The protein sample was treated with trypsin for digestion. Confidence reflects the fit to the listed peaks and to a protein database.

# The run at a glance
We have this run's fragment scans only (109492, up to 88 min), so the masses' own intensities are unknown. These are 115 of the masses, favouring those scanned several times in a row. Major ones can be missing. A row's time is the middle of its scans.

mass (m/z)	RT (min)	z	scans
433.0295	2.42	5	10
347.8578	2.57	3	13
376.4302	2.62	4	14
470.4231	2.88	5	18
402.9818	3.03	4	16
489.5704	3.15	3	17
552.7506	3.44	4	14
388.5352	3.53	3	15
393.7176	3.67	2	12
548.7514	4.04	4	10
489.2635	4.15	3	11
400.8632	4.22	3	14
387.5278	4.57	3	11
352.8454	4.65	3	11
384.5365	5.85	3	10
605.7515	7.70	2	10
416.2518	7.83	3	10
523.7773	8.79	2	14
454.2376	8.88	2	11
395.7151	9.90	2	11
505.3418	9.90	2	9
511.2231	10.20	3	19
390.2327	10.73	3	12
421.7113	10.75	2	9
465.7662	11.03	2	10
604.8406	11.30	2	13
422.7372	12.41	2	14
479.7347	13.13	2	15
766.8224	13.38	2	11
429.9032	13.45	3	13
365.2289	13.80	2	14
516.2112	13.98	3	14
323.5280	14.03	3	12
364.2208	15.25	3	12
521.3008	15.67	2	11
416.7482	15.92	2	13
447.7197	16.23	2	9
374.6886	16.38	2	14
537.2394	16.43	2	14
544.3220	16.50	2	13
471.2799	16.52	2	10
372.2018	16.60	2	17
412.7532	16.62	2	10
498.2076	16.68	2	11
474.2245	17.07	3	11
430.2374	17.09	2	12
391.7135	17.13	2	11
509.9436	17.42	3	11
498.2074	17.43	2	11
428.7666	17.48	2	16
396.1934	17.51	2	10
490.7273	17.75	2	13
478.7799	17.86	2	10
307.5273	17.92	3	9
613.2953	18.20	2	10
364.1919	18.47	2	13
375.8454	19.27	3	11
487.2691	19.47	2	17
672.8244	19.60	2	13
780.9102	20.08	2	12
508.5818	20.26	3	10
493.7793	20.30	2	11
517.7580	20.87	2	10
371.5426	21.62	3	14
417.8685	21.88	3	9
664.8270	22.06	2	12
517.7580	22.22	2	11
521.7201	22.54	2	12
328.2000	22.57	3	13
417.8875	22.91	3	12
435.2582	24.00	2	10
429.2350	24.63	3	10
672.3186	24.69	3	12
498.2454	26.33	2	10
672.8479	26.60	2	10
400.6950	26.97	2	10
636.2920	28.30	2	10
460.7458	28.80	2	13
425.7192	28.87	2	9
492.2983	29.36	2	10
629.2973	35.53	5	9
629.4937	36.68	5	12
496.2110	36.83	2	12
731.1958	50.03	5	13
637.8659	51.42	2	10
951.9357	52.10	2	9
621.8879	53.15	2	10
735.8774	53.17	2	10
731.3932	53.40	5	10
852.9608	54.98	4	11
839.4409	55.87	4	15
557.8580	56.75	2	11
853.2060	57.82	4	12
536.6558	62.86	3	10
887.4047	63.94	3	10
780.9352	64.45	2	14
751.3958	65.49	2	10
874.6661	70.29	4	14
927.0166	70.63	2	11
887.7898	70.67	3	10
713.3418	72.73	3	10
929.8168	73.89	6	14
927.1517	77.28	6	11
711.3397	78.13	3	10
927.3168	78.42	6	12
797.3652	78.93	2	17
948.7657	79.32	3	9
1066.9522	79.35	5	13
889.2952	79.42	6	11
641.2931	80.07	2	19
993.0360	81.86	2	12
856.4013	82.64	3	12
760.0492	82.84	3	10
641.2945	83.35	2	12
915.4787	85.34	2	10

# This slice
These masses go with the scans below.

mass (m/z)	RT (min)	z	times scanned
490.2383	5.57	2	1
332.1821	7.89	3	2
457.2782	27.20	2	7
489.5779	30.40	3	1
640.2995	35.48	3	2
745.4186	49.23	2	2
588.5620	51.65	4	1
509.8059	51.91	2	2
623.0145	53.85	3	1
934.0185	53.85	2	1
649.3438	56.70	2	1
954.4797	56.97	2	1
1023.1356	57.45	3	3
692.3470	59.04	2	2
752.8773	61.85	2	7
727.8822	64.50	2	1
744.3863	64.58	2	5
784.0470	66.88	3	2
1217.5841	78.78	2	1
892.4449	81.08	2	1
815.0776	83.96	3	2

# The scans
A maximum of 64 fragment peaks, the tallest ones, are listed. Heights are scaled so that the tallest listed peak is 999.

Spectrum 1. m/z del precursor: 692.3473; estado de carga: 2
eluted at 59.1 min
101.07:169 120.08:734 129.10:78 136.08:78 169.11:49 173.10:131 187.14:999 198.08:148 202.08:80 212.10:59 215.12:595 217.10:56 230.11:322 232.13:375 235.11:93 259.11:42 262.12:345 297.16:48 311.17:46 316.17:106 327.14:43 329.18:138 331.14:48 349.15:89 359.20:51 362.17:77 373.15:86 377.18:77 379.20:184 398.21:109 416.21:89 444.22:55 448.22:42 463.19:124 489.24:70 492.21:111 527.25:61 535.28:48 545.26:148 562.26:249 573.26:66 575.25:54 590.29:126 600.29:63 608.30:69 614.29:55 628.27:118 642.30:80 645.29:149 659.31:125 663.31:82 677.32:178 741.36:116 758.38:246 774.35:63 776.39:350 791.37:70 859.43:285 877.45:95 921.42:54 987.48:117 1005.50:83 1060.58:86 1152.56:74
Suggested sequence: TINSFNVTQFNV
Confidence in the match: 99%
Other contenders: n/a
Peak labels: {"imm Q": 101.07, "imm F": 120.08, "a2": 187.14, "NS internal": 202.08, "TQ-H2O internal": 212.10, "SF-H2O internal": 217.10, "TQ internal": 230.11, "y2": 232.13, "SF internal": 235.11, "FN internal": 262.12, "b3-H2O": 311.17, "b3": 329.18, "NSF-H2O internal": 331.14, "NSF internal": 349.15, "y3-NH3": 362.17, "TQF internal": 377.18, "y3": 379.20, "b4-H2O": 398.21, "b4": 416.21, "SFNV internal": 448.22, "NSFN internal": 463.19, "y5-H2O": 590.29, "y5": 608.30, "b6-H2O": 659.31, "b6": 677.32, "b7-H2O": 758.38, "b7": 776.39, "b8-H2O": 859.43, "b8": 877.45, "b9-H2O": 987.48, "b9": 1005.50}

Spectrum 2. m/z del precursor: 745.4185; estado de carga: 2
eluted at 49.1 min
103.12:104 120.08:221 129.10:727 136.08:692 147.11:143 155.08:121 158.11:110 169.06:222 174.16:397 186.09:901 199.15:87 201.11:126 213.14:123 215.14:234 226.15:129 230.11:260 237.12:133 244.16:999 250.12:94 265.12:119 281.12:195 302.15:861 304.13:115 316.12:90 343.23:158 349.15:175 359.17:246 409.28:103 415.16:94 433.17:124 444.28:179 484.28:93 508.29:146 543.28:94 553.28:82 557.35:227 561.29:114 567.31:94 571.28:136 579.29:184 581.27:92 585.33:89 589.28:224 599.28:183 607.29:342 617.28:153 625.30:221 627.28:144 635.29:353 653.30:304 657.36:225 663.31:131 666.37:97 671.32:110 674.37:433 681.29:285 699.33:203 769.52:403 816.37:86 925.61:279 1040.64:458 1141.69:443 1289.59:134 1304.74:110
Suggested sequence: ANYTN[+0.9840]GVLVLTVPK
Confidence in the match: 99%
Other contenders: n/a
Peak labels: {"y1-H2O": 129.10, "imm Y": 136.08, "y1": 147.11, "b2-NH3": 169.06, "b2": 186.09, "y3": 343.23, "b3": 349.15, "b4-NH3": 433.17, "y4": 444.28, "y5": 557.35, "y7": 769.52, "y9": 925.61, "y10": 1040.64, "y11": 1141.69, "y12": 1304.74}

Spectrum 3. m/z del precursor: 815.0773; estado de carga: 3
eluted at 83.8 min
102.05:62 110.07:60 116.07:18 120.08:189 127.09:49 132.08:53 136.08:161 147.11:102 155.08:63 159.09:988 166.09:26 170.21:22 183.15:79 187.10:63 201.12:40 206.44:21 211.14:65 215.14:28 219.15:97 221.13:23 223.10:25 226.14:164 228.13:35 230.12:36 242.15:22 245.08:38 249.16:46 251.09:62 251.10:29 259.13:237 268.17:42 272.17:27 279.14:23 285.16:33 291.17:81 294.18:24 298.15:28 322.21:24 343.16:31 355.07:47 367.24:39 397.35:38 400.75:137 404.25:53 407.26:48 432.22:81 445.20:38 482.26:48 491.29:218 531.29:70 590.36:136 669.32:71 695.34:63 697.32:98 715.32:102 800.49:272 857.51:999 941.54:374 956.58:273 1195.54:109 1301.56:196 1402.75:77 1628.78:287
Suggested sequence: FVGQVTFDYDEWVGPLVSISGK
Confidence in the match: 99%
Other contenders: n/a
Peak labels: {"imm E": 102.05, "imm F": 120.08, "GP-CO internal": 127.09, "imm Y": 136.08, "y1": 147.11, "GP internal": 155.08, "imm W": 159.09, "PL-CO internal": 183.15, "VT internal": 201.12, "PL internal": 211.14, "a2": 219.15, "DE internal": 245.08, "GPL internal": 268.17, "VGQ internal": 285.16, "y3": 291.17, "y8²⁺": 400.75, "y4": 404.25, "b4": 432.22, "y5": 491.29, "b5": 531.29, "y6": 590.36, "y8": 800.49, "y9": 857.51, "y10": 956.58, "b11": 1301.56}

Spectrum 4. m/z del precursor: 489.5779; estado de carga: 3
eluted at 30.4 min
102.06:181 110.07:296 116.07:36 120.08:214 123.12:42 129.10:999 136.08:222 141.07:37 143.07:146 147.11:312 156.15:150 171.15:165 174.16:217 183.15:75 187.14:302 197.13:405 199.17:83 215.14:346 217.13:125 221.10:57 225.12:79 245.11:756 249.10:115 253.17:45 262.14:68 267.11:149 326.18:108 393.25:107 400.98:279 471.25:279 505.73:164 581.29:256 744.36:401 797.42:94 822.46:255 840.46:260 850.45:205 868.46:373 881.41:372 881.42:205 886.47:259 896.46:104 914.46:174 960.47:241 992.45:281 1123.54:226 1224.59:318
Suggested sequence: ELTLEHYGFTEK
Confidence in the match: 99%
Other contenders: n/a
Peak labels: {"a1": 102.06, "imm H": 110.07, "imm F": 120.08, "imm Y": 136.08, "y1": 147.11, "a2": 215.14, "b2-H2O": 225.12, "y8²⁺": 505.73, "y5": 581.29, "y6": 744.36, "y7": 881.41, "y8-H2O": 992.45, "y9": 1123.54, "y10": 1224.59}

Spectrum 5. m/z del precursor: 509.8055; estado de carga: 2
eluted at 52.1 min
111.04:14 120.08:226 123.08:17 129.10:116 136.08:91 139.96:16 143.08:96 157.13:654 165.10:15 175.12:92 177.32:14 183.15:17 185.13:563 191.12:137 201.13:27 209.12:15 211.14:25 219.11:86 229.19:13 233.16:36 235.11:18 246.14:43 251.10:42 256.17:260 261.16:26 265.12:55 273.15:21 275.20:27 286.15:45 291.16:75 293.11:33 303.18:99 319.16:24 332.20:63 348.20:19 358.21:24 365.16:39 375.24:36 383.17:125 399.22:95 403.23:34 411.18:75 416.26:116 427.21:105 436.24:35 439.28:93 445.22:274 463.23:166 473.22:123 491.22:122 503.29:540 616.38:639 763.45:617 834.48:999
Suggested sequence: ALAFLSLGAR
Confidence in the match: 99%
Other contenders: n/a
Peak labels: {"imm F": 120.08, "a2": 157.13, "y1": 175.12, "b2": 185.13, "AF-CO internal": 191.12, "LS internal": 201.13, "AF internal": 219.11, "FL-CO internal": 233.16, "b3": 256.17, "FL internal": 261.16, "y3-NH3": 286.15, "y3": 303.18, "LAF internal": 332.20, "a4": 375.24, "b4": 403.23, "y4": 416.26, "y5": 503.29, "y6": 616.38, "y7": 763.45, "y8": 834.48}

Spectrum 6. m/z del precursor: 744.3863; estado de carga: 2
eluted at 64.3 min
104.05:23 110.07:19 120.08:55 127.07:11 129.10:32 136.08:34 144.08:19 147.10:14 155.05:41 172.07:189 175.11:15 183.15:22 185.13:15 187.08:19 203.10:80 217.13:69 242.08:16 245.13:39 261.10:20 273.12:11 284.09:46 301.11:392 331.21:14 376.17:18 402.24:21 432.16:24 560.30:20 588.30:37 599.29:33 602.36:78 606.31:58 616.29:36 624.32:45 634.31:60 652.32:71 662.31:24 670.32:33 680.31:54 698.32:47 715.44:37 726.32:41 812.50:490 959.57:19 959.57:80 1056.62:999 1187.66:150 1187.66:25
Suggested sequence: NGEMPFPISLAVGR
Confidence in the match: 99%
Other contenders: n/a
Peak labels: {"imm M": 104.05, "imm F": 120.08, "a2": 144.08, "b2": 172.07, "PF-CO internal": 217.13, "PF internal": 245.13, "a3": 273.12, "b3-NH3": 284.09, "b3": 301.11, "y3": 331.21, "MPF internal": 376.17, "b4": 432.16, "y6": 602.36, "y7": 715.44, "y8": 812.50, "y9": 959.57, "y10": 1056.62, "y11": 1187.66}

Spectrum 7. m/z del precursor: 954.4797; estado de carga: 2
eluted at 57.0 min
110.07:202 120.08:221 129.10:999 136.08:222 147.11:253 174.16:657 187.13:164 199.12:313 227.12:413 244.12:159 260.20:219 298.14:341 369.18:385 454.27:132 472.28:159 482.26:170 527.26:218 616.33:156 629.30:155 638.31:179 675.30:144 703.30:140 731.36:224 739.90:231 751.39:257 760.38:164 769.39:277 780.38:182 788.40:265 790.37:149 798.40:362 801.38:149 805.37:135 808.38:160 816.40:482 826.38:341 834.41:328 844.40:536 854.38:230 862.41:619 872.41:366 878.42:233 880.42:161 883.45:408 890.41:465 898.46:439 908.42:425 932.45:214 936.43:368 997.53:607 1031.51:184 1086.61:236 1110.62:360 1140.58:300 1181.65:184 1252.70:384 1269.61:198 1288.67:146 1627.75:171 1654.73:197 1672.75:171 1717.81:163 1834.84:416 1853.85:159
Suggested sequence: LEFHLEYVFNGSPDIK
Confidence in the match: 85%
Other contenders: n/a
Peak labels: {"imm H": 110.07, "imm F": 120.08, "y1-H2O": 129.10, "imm Y": 136.08, "y2": 260.20, "y4-H2O": 454.27, "y4": 472.28, "b4": 527.26, "y6": 616.33, "b10-NH3²⁺": 638.31, "b6-H2O": 751.39, "b6": 769.39, "b15-H2O²⁺": 872.41, "b7": 932.45, "b8": 1031.51}

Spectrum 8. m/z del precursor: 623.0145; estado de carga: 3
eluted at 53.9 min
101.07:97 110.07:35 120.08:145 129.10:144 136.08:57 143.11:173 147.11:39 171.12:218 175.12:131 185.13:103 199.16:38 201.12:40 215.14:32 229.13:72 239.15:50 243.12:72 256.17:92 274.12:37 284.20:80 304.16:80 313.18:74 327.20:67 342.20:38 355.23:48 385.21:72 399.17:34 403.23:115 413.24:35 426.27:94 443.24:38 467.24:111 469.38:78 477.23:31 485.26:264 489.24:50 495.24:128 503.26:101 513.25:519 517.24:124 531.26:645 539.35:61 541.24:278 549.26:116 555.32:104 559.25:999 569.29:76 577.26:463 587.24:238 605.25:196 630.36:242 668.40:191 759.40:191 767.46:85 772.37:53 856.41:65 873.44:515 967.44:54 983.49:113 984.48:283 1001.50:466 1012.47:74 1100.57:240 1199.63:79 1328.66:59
Suggested sequence: VAIAALEVVQNENLVER
Confidence in the match: 99%
Other contenders: n/a
Peak labels: {"imm Q": 101.07, "y1": 175.12, "AIA internal": 256.17, "b3": 284.20, "y2": 304.16, "VVQ internal": 327.20, "LEV internal": 342.20, "b4": 355.23, "AALE internal": 385.21, "y3": 403.23, "ALEV internal": 413.24, "b5": 426.27, "b6": 539.35, "y5": 630.36, "b7": 668.40, "y6": 759.40, "b8": 767.46, "y7-NH3": 856.41, "y7": 873.44, "y8-H2O": 983.49, "y8-NH3": 984.48, "y8": 1001.50, "y9": 1100.57, "y10": 1199.63, "y11": 1328.66}

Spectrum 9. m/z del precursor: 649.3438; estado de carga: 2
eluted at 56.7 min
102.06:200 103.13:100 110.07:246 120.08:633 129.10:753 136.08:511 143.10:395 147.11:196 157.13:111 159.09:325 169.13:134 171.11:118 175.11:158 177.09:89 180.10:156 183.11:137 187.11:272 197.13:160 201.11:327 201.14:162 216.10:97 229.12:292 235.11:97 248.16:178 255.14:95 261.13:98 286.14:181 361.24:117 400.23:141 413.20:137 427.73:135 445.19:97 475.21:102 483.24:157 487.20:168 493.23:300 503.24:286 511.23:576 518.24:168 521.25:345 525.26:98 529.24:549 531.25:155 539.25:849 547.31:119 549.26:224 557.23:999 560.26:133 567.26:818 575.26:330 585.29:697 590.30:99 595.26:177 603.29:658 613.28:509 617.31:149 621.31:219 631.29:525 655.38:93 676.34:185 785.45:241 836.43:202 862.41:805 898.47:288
Suggested sequence: LDGLNEFFITK picked at isotope +1
Confidence in the match: 90%
Other contenders: n/a
Peak labels: {"imm F": 120.08, "y1-H2O": 129.10, "y1": 147.11, "b2": 229.12, "y2": 248.16, "b3": 286.14, "y3": 361.24, "y5": 655.38, "y7": 898.47}

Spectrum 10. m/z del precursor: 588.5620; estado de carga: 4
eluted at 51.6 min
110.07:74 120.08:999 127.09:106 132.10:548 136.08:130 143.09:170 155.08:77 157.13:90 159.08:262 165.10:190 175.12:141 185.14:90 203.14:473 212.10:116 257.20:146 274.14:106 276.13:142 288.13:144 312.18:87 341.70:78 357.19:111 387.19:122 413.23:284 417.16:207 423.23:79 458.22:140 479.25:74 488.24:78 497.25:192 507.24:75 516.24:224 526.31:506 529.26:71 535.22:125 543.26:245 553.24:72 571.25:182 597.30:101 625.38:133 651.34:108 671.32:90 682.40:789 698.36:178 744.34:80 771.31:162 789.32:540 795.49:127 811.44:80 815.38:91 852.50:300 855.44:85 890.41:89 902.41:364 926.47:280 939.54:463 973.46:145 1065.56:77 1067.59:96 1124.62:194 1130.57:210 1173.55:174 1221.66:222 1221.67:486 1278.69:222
Suggested sequence: FQATHILDFGPGGASGLGVLTHR
Confidence in the match: 99%
Other contenders: n/a
Peak labels: {"imm H": 110.07, "imm F": 120.08, "GP-CO internal": 127.09, "GP internal": 155.08, "y1": 175.12, "GPG internal": 212.10, "b2": 276.13, "y2": 312.18, "y6²⁺": 341.70, "y3": 413.23, "ATHI internal": 423.23, "y4": 526.31, "y5": 625.38, "y6": 682.40, "b6": 698.36, "y7": 795.49, "b7": 811.44, "y8": 852.50, "b8": 926.47, "y9": 939.54, "y11": 1067.59, "y12": 1124.62, "b10": 1130.57, "y13": 1221.67, "y14": 1278.69}

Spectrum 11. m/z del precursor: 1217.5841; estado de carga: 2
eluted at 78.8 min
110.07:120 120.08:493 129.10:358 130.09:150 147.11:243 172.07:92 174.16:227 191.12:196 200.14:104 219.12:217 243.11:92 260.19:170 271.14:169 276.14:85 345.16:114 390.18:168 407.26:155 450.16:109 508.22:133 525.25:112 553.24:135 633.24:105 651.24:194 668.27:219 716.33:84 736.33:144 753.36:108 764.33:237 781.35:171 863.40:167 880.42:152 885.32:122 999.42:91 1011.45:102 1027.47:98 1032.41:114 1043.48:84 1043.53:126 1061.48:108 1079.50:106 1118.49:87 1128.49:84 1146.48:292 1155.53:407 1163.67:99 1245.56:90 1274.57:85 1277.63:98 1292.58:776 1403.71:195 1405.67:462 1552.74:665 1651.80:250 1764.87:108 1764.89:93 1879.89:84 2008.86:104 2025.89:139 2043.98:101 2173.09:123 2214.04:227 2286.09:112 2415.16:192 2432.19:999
Suggested sequence: FAGNYDLVFLHCEVSLCDFIK picked at isotope +1
Confidence in the match: 99%
Other contenders: n/a
Peak labels: {"imm H": 110.07, "imm F": 120.08, "y1-NH3": 130.09, "y1": 147.11, "a2": 191.12, "y2": 260.19, "b3": 276.14, "b4": 390.18, "GNYD internal": 450.16, "a5": 525.25, "b5": 553.24, "b6-NH3": 651.24, "b6": 668.27, "a7": 753.36, "b7-NH3": 764.33, "b7": 781.35, "b8-NH3": 863.40, "b8": 880.42, "b11": 1277.63, "y17": 2043.98, "y20": 2286.09}

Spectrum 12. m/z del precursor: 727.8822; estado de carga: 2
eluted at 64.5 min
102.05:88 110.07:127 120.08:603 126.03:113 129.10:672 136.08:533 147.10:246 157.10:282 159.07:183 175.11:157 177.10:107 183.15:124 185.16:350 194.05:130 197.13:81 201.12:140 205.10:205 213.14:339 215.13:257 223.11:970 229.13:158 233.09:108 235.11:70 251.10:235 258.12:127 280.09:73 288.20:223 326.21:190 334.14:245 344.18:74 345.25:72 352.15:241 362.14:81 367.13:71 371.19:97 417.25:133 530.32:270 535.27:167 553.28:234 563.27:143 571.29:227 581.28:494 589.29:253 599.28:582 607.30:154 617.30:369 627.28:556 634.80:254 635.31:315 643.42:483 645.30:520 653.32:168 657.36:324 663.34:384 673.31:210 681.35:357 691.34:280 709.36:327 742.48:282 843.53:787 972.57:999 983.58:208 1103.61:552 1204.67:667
Suggested sequence: SYTMETVLLELR
Confidence in the match: 99%
Other contenders: n/a
Peak labels: {"imm Y": 136.08, "a2": 223.11, "b2-H2O": 233.09, "b2": 251.10, "y2": 288.20, "b3-H2O": 334.14, "b3": 352.15, "TME internal": 362.14, "y3": 417.25, "y5": 643.42, "y6": 742.48, "y7": 843.53, "y8": 972.57, "y9": 1103.61, "y10": 1204.67}

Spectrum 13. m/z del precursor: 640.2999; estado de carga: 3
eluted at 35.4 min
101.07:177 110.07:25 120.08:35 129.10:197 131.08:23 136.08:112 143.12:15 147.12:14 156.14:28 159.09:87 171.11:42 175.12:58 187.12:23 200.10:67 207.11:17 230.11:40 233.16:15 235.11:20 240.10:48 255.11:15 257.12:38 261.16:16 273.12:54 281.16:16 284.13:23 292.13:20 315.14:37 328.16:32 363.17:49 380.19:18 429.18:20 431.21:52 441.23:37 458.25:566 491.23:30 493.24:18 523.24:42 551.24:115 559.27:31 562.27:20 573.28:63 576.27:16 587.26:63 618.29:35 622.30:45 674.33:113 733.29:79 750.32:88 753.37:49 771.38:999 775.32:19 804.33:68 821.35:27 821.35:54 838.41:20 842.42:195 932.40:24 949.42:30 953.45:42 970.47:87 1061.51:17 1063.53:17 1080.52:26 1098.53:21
Suggested sequence: ASNWQYAQQAPTDPWR
Confidence in the match: 99%
Other contenders: n/a
Peak labels: {"imm Q": 101.07, "a2": 131.08, "imm Y": 136.08, "imm W": 159.09, "y1": 175.12, "AQ internal": 200.10, "YA-CO internal": 207.11, "YA internal": 235.11, "b3-H2O": 255.11, "QQ internal": 257.12, "b3": 273.12, "QY internal": 292.13, "WQ internal": 315.14, "AQQ internal": 328.16, "QYA internal": 363.17, "NWQ internal": 429.18, "y3-NH3": 441.23, "y3": 458.25, "QYAQ internal": 491.23, "a5": 559.27, "y4": 573.28, "b5": 587.26, "y5": 674.33, "b6-NH3": 733.29, "b6": 750.32, "y6-H2O": 753.37, "y6": 771.38, "b7-NH3": 804.33, "b7": 821.35, "y7": 842.42, "b8-NH3": 932.40, "b8": 949.42, "y8-NH3": 953.45, "y8": 970.47, "y9-H2O": 1080.52, "y9": 1098.53}

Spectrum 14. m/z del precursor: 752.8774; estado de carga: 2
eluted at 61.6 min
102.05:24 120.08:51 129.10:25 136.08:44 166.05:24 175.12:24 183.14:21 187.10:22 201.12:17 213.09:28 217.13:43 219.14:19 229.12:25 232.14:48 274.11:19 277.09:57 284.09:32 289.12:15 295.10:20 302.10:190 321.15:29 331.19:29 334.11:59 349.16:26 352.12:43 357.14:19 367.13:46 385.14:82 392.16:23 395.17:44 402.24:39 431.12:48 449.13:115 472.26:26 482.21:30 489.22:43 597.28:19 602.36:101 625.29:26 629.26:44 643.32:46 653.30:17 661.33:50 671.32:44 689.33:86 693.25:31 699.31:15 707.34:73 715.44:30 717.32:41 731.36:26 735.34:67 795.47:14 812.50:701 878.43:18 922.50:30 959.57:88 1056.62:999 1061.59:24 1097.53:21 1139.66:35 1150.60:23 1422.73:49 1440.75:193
Relative to scan 6, this peptide measures about 16.98 Da heavier. Shared peaks include that scan's y6, y7, y8, y9 and y10. Shifted by that mass: scan 6's b4 to 449.13.
Suggested sequence: N[+0.9840]GEM[+15.9949]PFPISLAVGR
Confidence in the match: 98%
Other contenders: n/a
Peak labels: {"imm E": 102.05, "imm F": 120.08, "y1": 175.12, "IS internal": 201.12, "y2": 232.14, "a3": 274.11, "EM[+15.9949] internal": 277.09, "b3-H2O": 284.09, "b3": 302.10, "GEM[+15.9949] internal": 334.11, "b4-CH4SO": 385.14, "M[+15.9949]PF internal": 392.16, "y4": 402.24, "b4-H2O": 431.12, "b4": 449.13, "y6": 602.36, "b6-CH4SO": 629.26, "b6": 693.25, "y7": 715.44, "y8-NH3": 795.47, "y8": 812.50, "y9": 959.57, "y10": 1056.62, "y11-CH4SO": 1139.66}

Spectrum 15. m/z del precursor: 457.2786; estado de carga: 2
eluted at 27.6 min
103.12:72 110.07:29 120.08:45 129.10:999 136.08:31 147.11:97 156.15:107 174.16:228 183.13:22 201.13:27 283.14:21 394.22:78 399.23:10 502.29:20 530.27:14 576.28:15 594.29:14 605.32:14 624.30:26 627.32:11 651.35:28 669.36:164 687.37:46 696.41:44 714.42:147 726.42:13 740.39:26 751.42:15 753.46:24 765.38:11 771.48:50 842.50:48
Suggested sequence: no peptide assigned

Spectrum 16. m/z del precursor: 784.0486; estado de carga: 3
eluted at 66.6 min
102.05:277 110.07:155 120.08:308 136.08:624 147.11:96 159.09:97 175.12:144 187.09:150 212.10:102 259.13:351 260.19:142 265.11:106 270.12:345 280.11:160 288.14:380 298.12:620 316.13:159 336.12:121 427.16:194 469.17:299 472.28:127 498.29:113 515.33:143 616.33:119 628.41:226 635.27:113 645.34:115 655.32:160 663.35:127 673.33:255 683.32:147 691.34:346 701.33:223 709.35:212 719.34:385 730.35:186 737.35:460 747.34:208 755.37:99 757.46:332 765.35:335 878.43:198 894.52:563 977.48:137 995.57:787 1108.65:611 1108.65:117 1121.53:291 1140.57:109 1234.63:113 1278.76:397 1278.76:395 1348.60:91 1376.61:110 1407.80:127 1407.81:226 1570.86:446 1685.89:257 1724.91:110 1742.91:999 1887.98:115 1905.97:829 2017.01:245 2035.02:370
Suggested sequence: EWEYGDYEGLLTHEIVQLR
Confidence in the match: 99%
Other contenders: n/a
Peak labels: {"a1": 102.05, "imm H": 110.07, "imm Y": 136.08, "y1": 175.12, "b2-H2O": 298.12, "b2": 316.13, "YGD internal": 336.12, "b3-H2O": 427.16, "y8²⁺": 498.29, "y4": 515.33, "y5": 628.41, "y6": 757.46, "y7": 894.52, "y8": 995.57, "y9": 1108.65, "y11": 1278.76, "y12": 1407.80, "y13": 1570.86, "y14": 1685.89, "y15-H2O": 1724.91, "y15": 1742.91, "y16-H2O": 1887.98, "y16": 1905.97, "y17-H2O": 2017.01, "y17": 2035.02}

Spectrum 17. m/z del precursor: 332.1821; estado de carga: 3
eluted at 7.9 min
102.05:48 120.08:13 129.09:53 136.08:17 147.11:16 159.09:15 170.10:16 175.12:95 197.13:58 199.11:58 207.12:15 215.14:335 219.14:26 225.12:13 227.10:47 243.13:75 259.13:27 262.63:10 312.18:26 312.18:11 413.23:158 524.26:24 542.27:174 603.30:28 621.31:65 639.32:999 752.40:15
Suggested sequence: LEIPETHR
Confidence in the match: 99%
Other contenders: n/a
Peak labels: {"imm E": 102.05, "y1": 175.12, "PE-CO internal": 199.11, "y3²⁺": 207.12, "a2": 215.14, "b2-H2O": 225.12, "PE internal": 227.10, "b2": 243.13, "y4-H2O²⁺": 262.63, "y2": 312.18, "y3": 413.23, "y4-H2O": 524.26, "y4": 542.27, "y5-H2O": 621.31, "y5": 639.32, "y6": 752.40}

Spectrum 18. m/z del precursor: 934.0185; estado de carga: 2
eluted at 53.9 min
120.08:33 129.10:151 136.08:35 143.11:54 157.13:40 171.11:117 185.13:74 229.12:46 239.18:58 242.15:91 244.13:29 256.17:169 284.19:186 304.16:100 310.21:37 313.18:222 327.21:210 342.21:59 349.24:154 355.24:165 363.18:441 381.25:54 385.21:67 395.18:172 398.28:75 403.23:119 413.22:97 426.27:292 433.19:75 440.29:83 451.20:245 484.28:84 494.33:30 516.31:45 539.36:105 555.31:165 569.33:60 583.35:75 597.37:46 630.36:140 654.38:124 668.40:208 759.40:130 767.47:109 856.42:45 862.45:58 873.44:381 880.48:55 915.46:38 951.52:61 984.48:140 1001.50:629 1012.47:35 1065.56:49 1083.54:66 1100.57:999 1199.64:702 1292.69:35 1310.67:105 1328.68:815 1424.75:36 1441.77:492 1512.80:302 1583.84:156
Same neutral mass as scan 8, at another charge and at about the same time. Recurring here: that scan's y3, y5, y6, y7, y8, y9, y10 and y11.
Suggested sequence: VAIAALEVVQNENLVER
Confidence in the match: 99%
Other contenders: n/a
Peak labels: {"AI-CO internal": 157.13, "b2": 171.11, "AI internal": 185.13, "EV internal": 229.12, "AIA internal": 256.17, "y2": 304.16, "VVQ internal": 327.21, "LEV internal": 342.21, "b4": 355.24, "AALE internal": 385.21, "a5": 398.28, "y3": 403.23, "b5": 426.27, "y4": 516.31, "b6": 539.36, "y5": 630.36, "b7": 668.40, "y6": 759.40, "b8": 767.47, "y7-NH3": 856.42, "y7": 873.44, "y8-NH3": 984.48, "y8": 1001.50, "y9-NH3": 1083.54, "y9": 1100.57, "y10": 1199.64, "y11-H2O": 1310.67, "y11": 1328.68, "y12-NH3": 1424.75, "y12": 1441.77, "y13": 1512.80, "y14": 1583.84}

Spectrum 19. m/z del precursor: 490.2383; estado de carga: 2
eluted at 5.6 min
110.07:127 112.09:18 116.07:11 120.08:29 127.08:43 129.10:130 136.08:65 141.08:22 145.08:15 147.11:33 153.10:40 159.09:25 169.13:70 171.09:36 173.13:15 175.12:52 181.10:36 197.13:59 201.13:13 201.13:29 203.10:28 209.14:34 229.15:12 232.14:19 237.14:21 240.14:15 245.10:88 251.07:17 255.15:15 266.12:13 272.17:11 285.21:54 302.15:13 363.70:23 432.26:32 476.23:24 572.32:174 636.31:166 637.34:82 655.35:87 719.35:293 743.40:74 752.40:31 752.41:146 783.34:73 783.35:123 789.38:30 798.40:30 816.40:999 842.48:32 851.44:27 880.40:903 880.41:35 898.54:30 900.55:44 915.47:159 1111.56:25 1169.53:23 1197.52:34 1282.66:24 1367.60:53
Suggested sequence: VPM[+15.9949]M[+15.9949]GISGR
Confidence in the match: 99%
Other contenders: n/a
Peak labels: {"imm R-NH3": 112.09, "a2": 169.13, "y1": 175.12, "b2": 197.13, "y2": 232.14, "y3-NH3": 302.15, "y4": 432.26, "y6-CH4SO": 572.32, "y6": 636.31, "y7-CH4SO": 719.35, "y7": 783.35, "y8-CH4SO": 816.40, "y8": 880.40}

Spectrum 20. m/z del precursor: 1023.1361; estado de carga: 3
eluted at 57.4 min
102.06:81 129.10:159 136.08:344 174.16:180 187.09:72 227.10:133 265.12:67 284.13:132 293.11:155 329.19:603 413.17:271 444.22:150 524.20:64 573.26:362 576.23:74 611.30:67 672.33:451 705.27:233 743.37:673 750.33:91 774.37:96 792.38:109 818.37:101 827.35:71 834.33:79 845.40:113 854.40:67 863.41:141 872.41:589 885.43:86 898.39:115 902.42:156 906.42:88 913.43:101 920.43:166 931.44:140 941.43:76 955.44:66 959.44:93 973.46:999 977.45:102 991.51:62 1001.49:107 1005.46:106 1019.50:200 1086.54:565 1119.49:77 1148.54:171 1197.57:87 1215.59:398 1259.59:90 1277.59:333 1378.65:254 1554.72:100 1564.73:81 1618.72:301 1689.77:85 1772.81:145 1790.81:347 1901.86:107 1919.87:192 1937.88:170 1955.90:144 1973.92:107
Suggested sequence: LGLDETYAGVEEPEGEYELTEAVEDGPR
Confidence in the match: 99%
Other contenders: n/a
Peak labels: {"imm E": 102.06, "imm Y": 136.08, "EP internal": 227.10, "TY internal": 265.12, "EY internal": 293.11, "y3": 329.19, "EPEG internal": 413.17, "y4": 444.22, "y5": 573.26, "PEGEY internal": 576.23, "b6-H2O": 611.30, "y6": 672.33, "PEGEYE internal": 705.27, "y7": 743.37, "b7-H2O": 774.37, "b7": 792.38, "b8-H2O": 845.40, "y8-H2O": 854.40, "b8": 863.41, "y8": 872.41, "b9-H2O": 902.42, "b9": 920.43, "y9-H2O": 955.44, "y9": 973.46, "a10": 991.51, "b10-H2O": 1001.49, "b10": 1019.50, "y10": 1086.54, "b11": 1148.54, "y11-H2O": 1197.57, "y11": 1215.59, "b12-H2O": 1259.59, "b12": 1277.59, "y12": 1378.65, "y14": 1564.73, "y16-H2O": 1772.81, "y16": 1790.81}

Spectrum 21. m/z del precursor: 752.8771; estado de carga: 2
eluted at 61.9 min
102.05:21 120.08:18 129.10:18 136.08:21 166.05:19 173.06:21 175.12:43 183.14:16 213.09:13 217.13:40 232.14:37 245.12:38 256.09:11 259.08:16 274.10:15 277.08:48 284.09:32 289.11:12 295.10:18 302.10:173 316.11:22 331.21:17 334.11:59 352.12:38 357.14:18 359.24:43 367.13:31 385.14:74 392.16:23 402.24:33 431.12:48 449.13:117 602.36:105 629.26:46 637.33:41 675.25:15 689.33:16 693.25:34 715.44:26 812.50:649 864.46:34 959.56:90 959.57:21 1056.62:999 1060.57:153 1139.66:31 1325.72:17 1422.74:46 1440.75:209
The same precursor as scan 14 and at about the same time. Recurring here: scan 14's b6, y1, y2, y6, y7, y8, y9 and y10.
Suggested sequence: N[+0.9840]GEM[+15.9949]PFPISLAVGR
Confidence in the match: 98%
Other contenders: n/a
Peak labels: {"imm F": 120.08, "b2": 173.06, "y1": 175.12, "y2": 232.14, "a3": 274.10, "EM[+15.9949] internal": 277.08, "b3-H2O": 284.09, "b3": 302.10, "y3": 331.21, "GEM[+15.9949] internal": 334.11, "M[+15.9949]PF internal": 392.16, "b4-H2O": 431.12, "b4": 449.13, "y6": 602.36, "b6-CH4SO": 629.26, "b6-H2O": 675.25, "b6": 693.25, "y7": 715.44, "y8": 812.50, "y9": 959.56, "y10": 1056.62, "y11-CH4SO": 1139.66, "y13-CH4SO": 1325.72}

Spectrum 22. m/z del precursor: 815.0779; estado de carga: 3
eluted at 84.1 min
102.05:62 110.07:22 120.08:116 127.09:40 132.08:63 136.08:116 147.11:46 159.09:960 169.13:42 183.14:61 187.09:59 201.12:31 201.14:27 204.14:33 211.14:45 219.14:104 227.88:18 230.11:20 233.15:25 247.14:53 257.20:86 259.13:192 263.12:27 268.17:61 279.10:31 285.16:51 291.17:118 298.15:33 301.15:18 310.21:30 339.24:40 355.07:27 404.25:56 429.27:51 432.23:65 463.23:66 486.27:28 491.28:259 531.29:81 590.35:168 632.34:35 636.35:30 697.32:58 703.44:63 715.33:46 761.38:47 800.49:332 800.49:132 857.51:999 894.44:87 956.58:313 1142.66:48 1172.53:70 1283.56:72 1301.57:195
The same precursor as scan 3 and at about the same time. Shared peaks include that scan's b11, y1, y3, y4, y6, y8, y9 and y10.
Suggested sequence: FVGQVTFDYDEWVGPLVSISGK
Confidence in the match: 99%
Other contenders: n/a
Peak labels: {"imm E": 102.05, "imm F": 120.08, "imm Y": 136.08, "y1": 147.11, "imm W": 159.09, "VT internal": 201.12, "y2": 204.14, "PL internal": 211.14, "b2": 247.14, "GPL internal": 268.17, "VGQ internal": 285.16, "y3": 291.17, "PLV internal": 310.21, "y4": 404.25, "b4": 432.23, "b5": 531.29, "y6": 590.35, "b6": 632.34, "y12²⁺": 636.35, "y7": 703.44, "y8": 800.49, "y9": 857.51, "b8": 894.44, "y10": 956.58, "y11": 1142.66, "b10": 1172.53, "b11-H2O": 1283.56, "b11": 1301.57}

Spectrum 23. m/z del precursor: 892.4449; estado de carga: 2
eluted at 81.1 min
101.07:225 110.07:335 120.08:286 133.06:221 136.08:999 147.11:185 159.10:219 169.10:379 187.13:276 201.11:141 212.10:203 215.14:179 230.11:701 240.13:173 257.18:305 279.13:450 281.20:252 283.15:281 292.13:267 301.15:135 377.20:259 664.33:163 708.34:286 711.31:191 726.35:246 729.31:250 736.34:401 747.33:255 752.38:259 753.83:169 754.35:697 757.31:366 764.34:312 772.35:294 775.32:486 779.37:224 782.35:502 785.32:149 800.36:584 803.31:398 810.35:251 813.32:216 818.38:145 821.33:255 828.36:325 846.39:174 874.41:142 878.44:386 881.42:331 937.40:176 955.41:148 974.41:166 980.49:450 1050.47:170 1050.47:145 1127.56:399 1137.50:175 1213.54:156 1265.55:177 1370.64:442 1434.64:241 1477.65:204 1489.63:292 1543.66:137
Suggested sequence: AAGTLDQFVEDFITEK
Confidence in the match: 90%
Other contenders: n/a
Peak labels: {"imm Q": 101.07, "imm F": 120.08, "y1": 147.11, "b4": 301.15, "y3": 377.20, "y6": 752.38, "y7": 881.42, "y8": 980.49, "y9": 1127.56, "y11": 1370.64}

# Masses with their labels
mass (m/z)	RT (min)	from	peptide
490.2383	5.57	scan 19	VPM[+15.9949]M[+15.9949]GISGR
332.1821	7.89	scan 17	LEIPETHR
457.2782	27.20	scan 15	unknown
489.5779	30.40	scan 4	ELTLEHYGFTEK
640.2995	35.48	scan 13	ASNWQYAQQAPTDPWR
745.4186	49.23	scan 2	ANYTN[+0.9840]GVLVLTVPK
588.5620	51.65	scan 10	FQATHILDFGPGGASGLGVLTHR
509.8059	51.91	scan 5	ALAFLSLGAR
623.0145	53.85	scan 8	VAIAALEVVQNENLVER
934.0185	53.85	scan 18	VAIAALEVVQNENLVER
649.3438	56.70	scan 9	LDGLNEFFITK picked at isotope +1
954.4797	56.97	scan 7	LEFHLEYVFNGSPDIK
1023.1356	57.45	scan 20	LGLDETYAGVEEPEGEYELTEAVEDGPR
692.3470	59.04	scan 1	TINSFNVTQFNV
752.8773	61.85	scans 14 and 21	N[+0.9840]GEM[+15.9949]PFPISLAVGR
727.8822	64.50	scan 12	SYTMETVLLELR
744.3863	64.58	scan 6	NGEMPFPISLAVGR
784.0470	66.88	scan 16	EWEYGDYEGLLTHEIVQLR
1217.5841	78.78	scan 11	FAGNYDLVFLHCEVSLCDFIK picked at isotope +1
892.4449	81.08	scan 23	AAGTLDQFVEDFITEK
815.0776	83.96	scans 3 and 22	FVGQVTFDYDEWVGPLVSISGK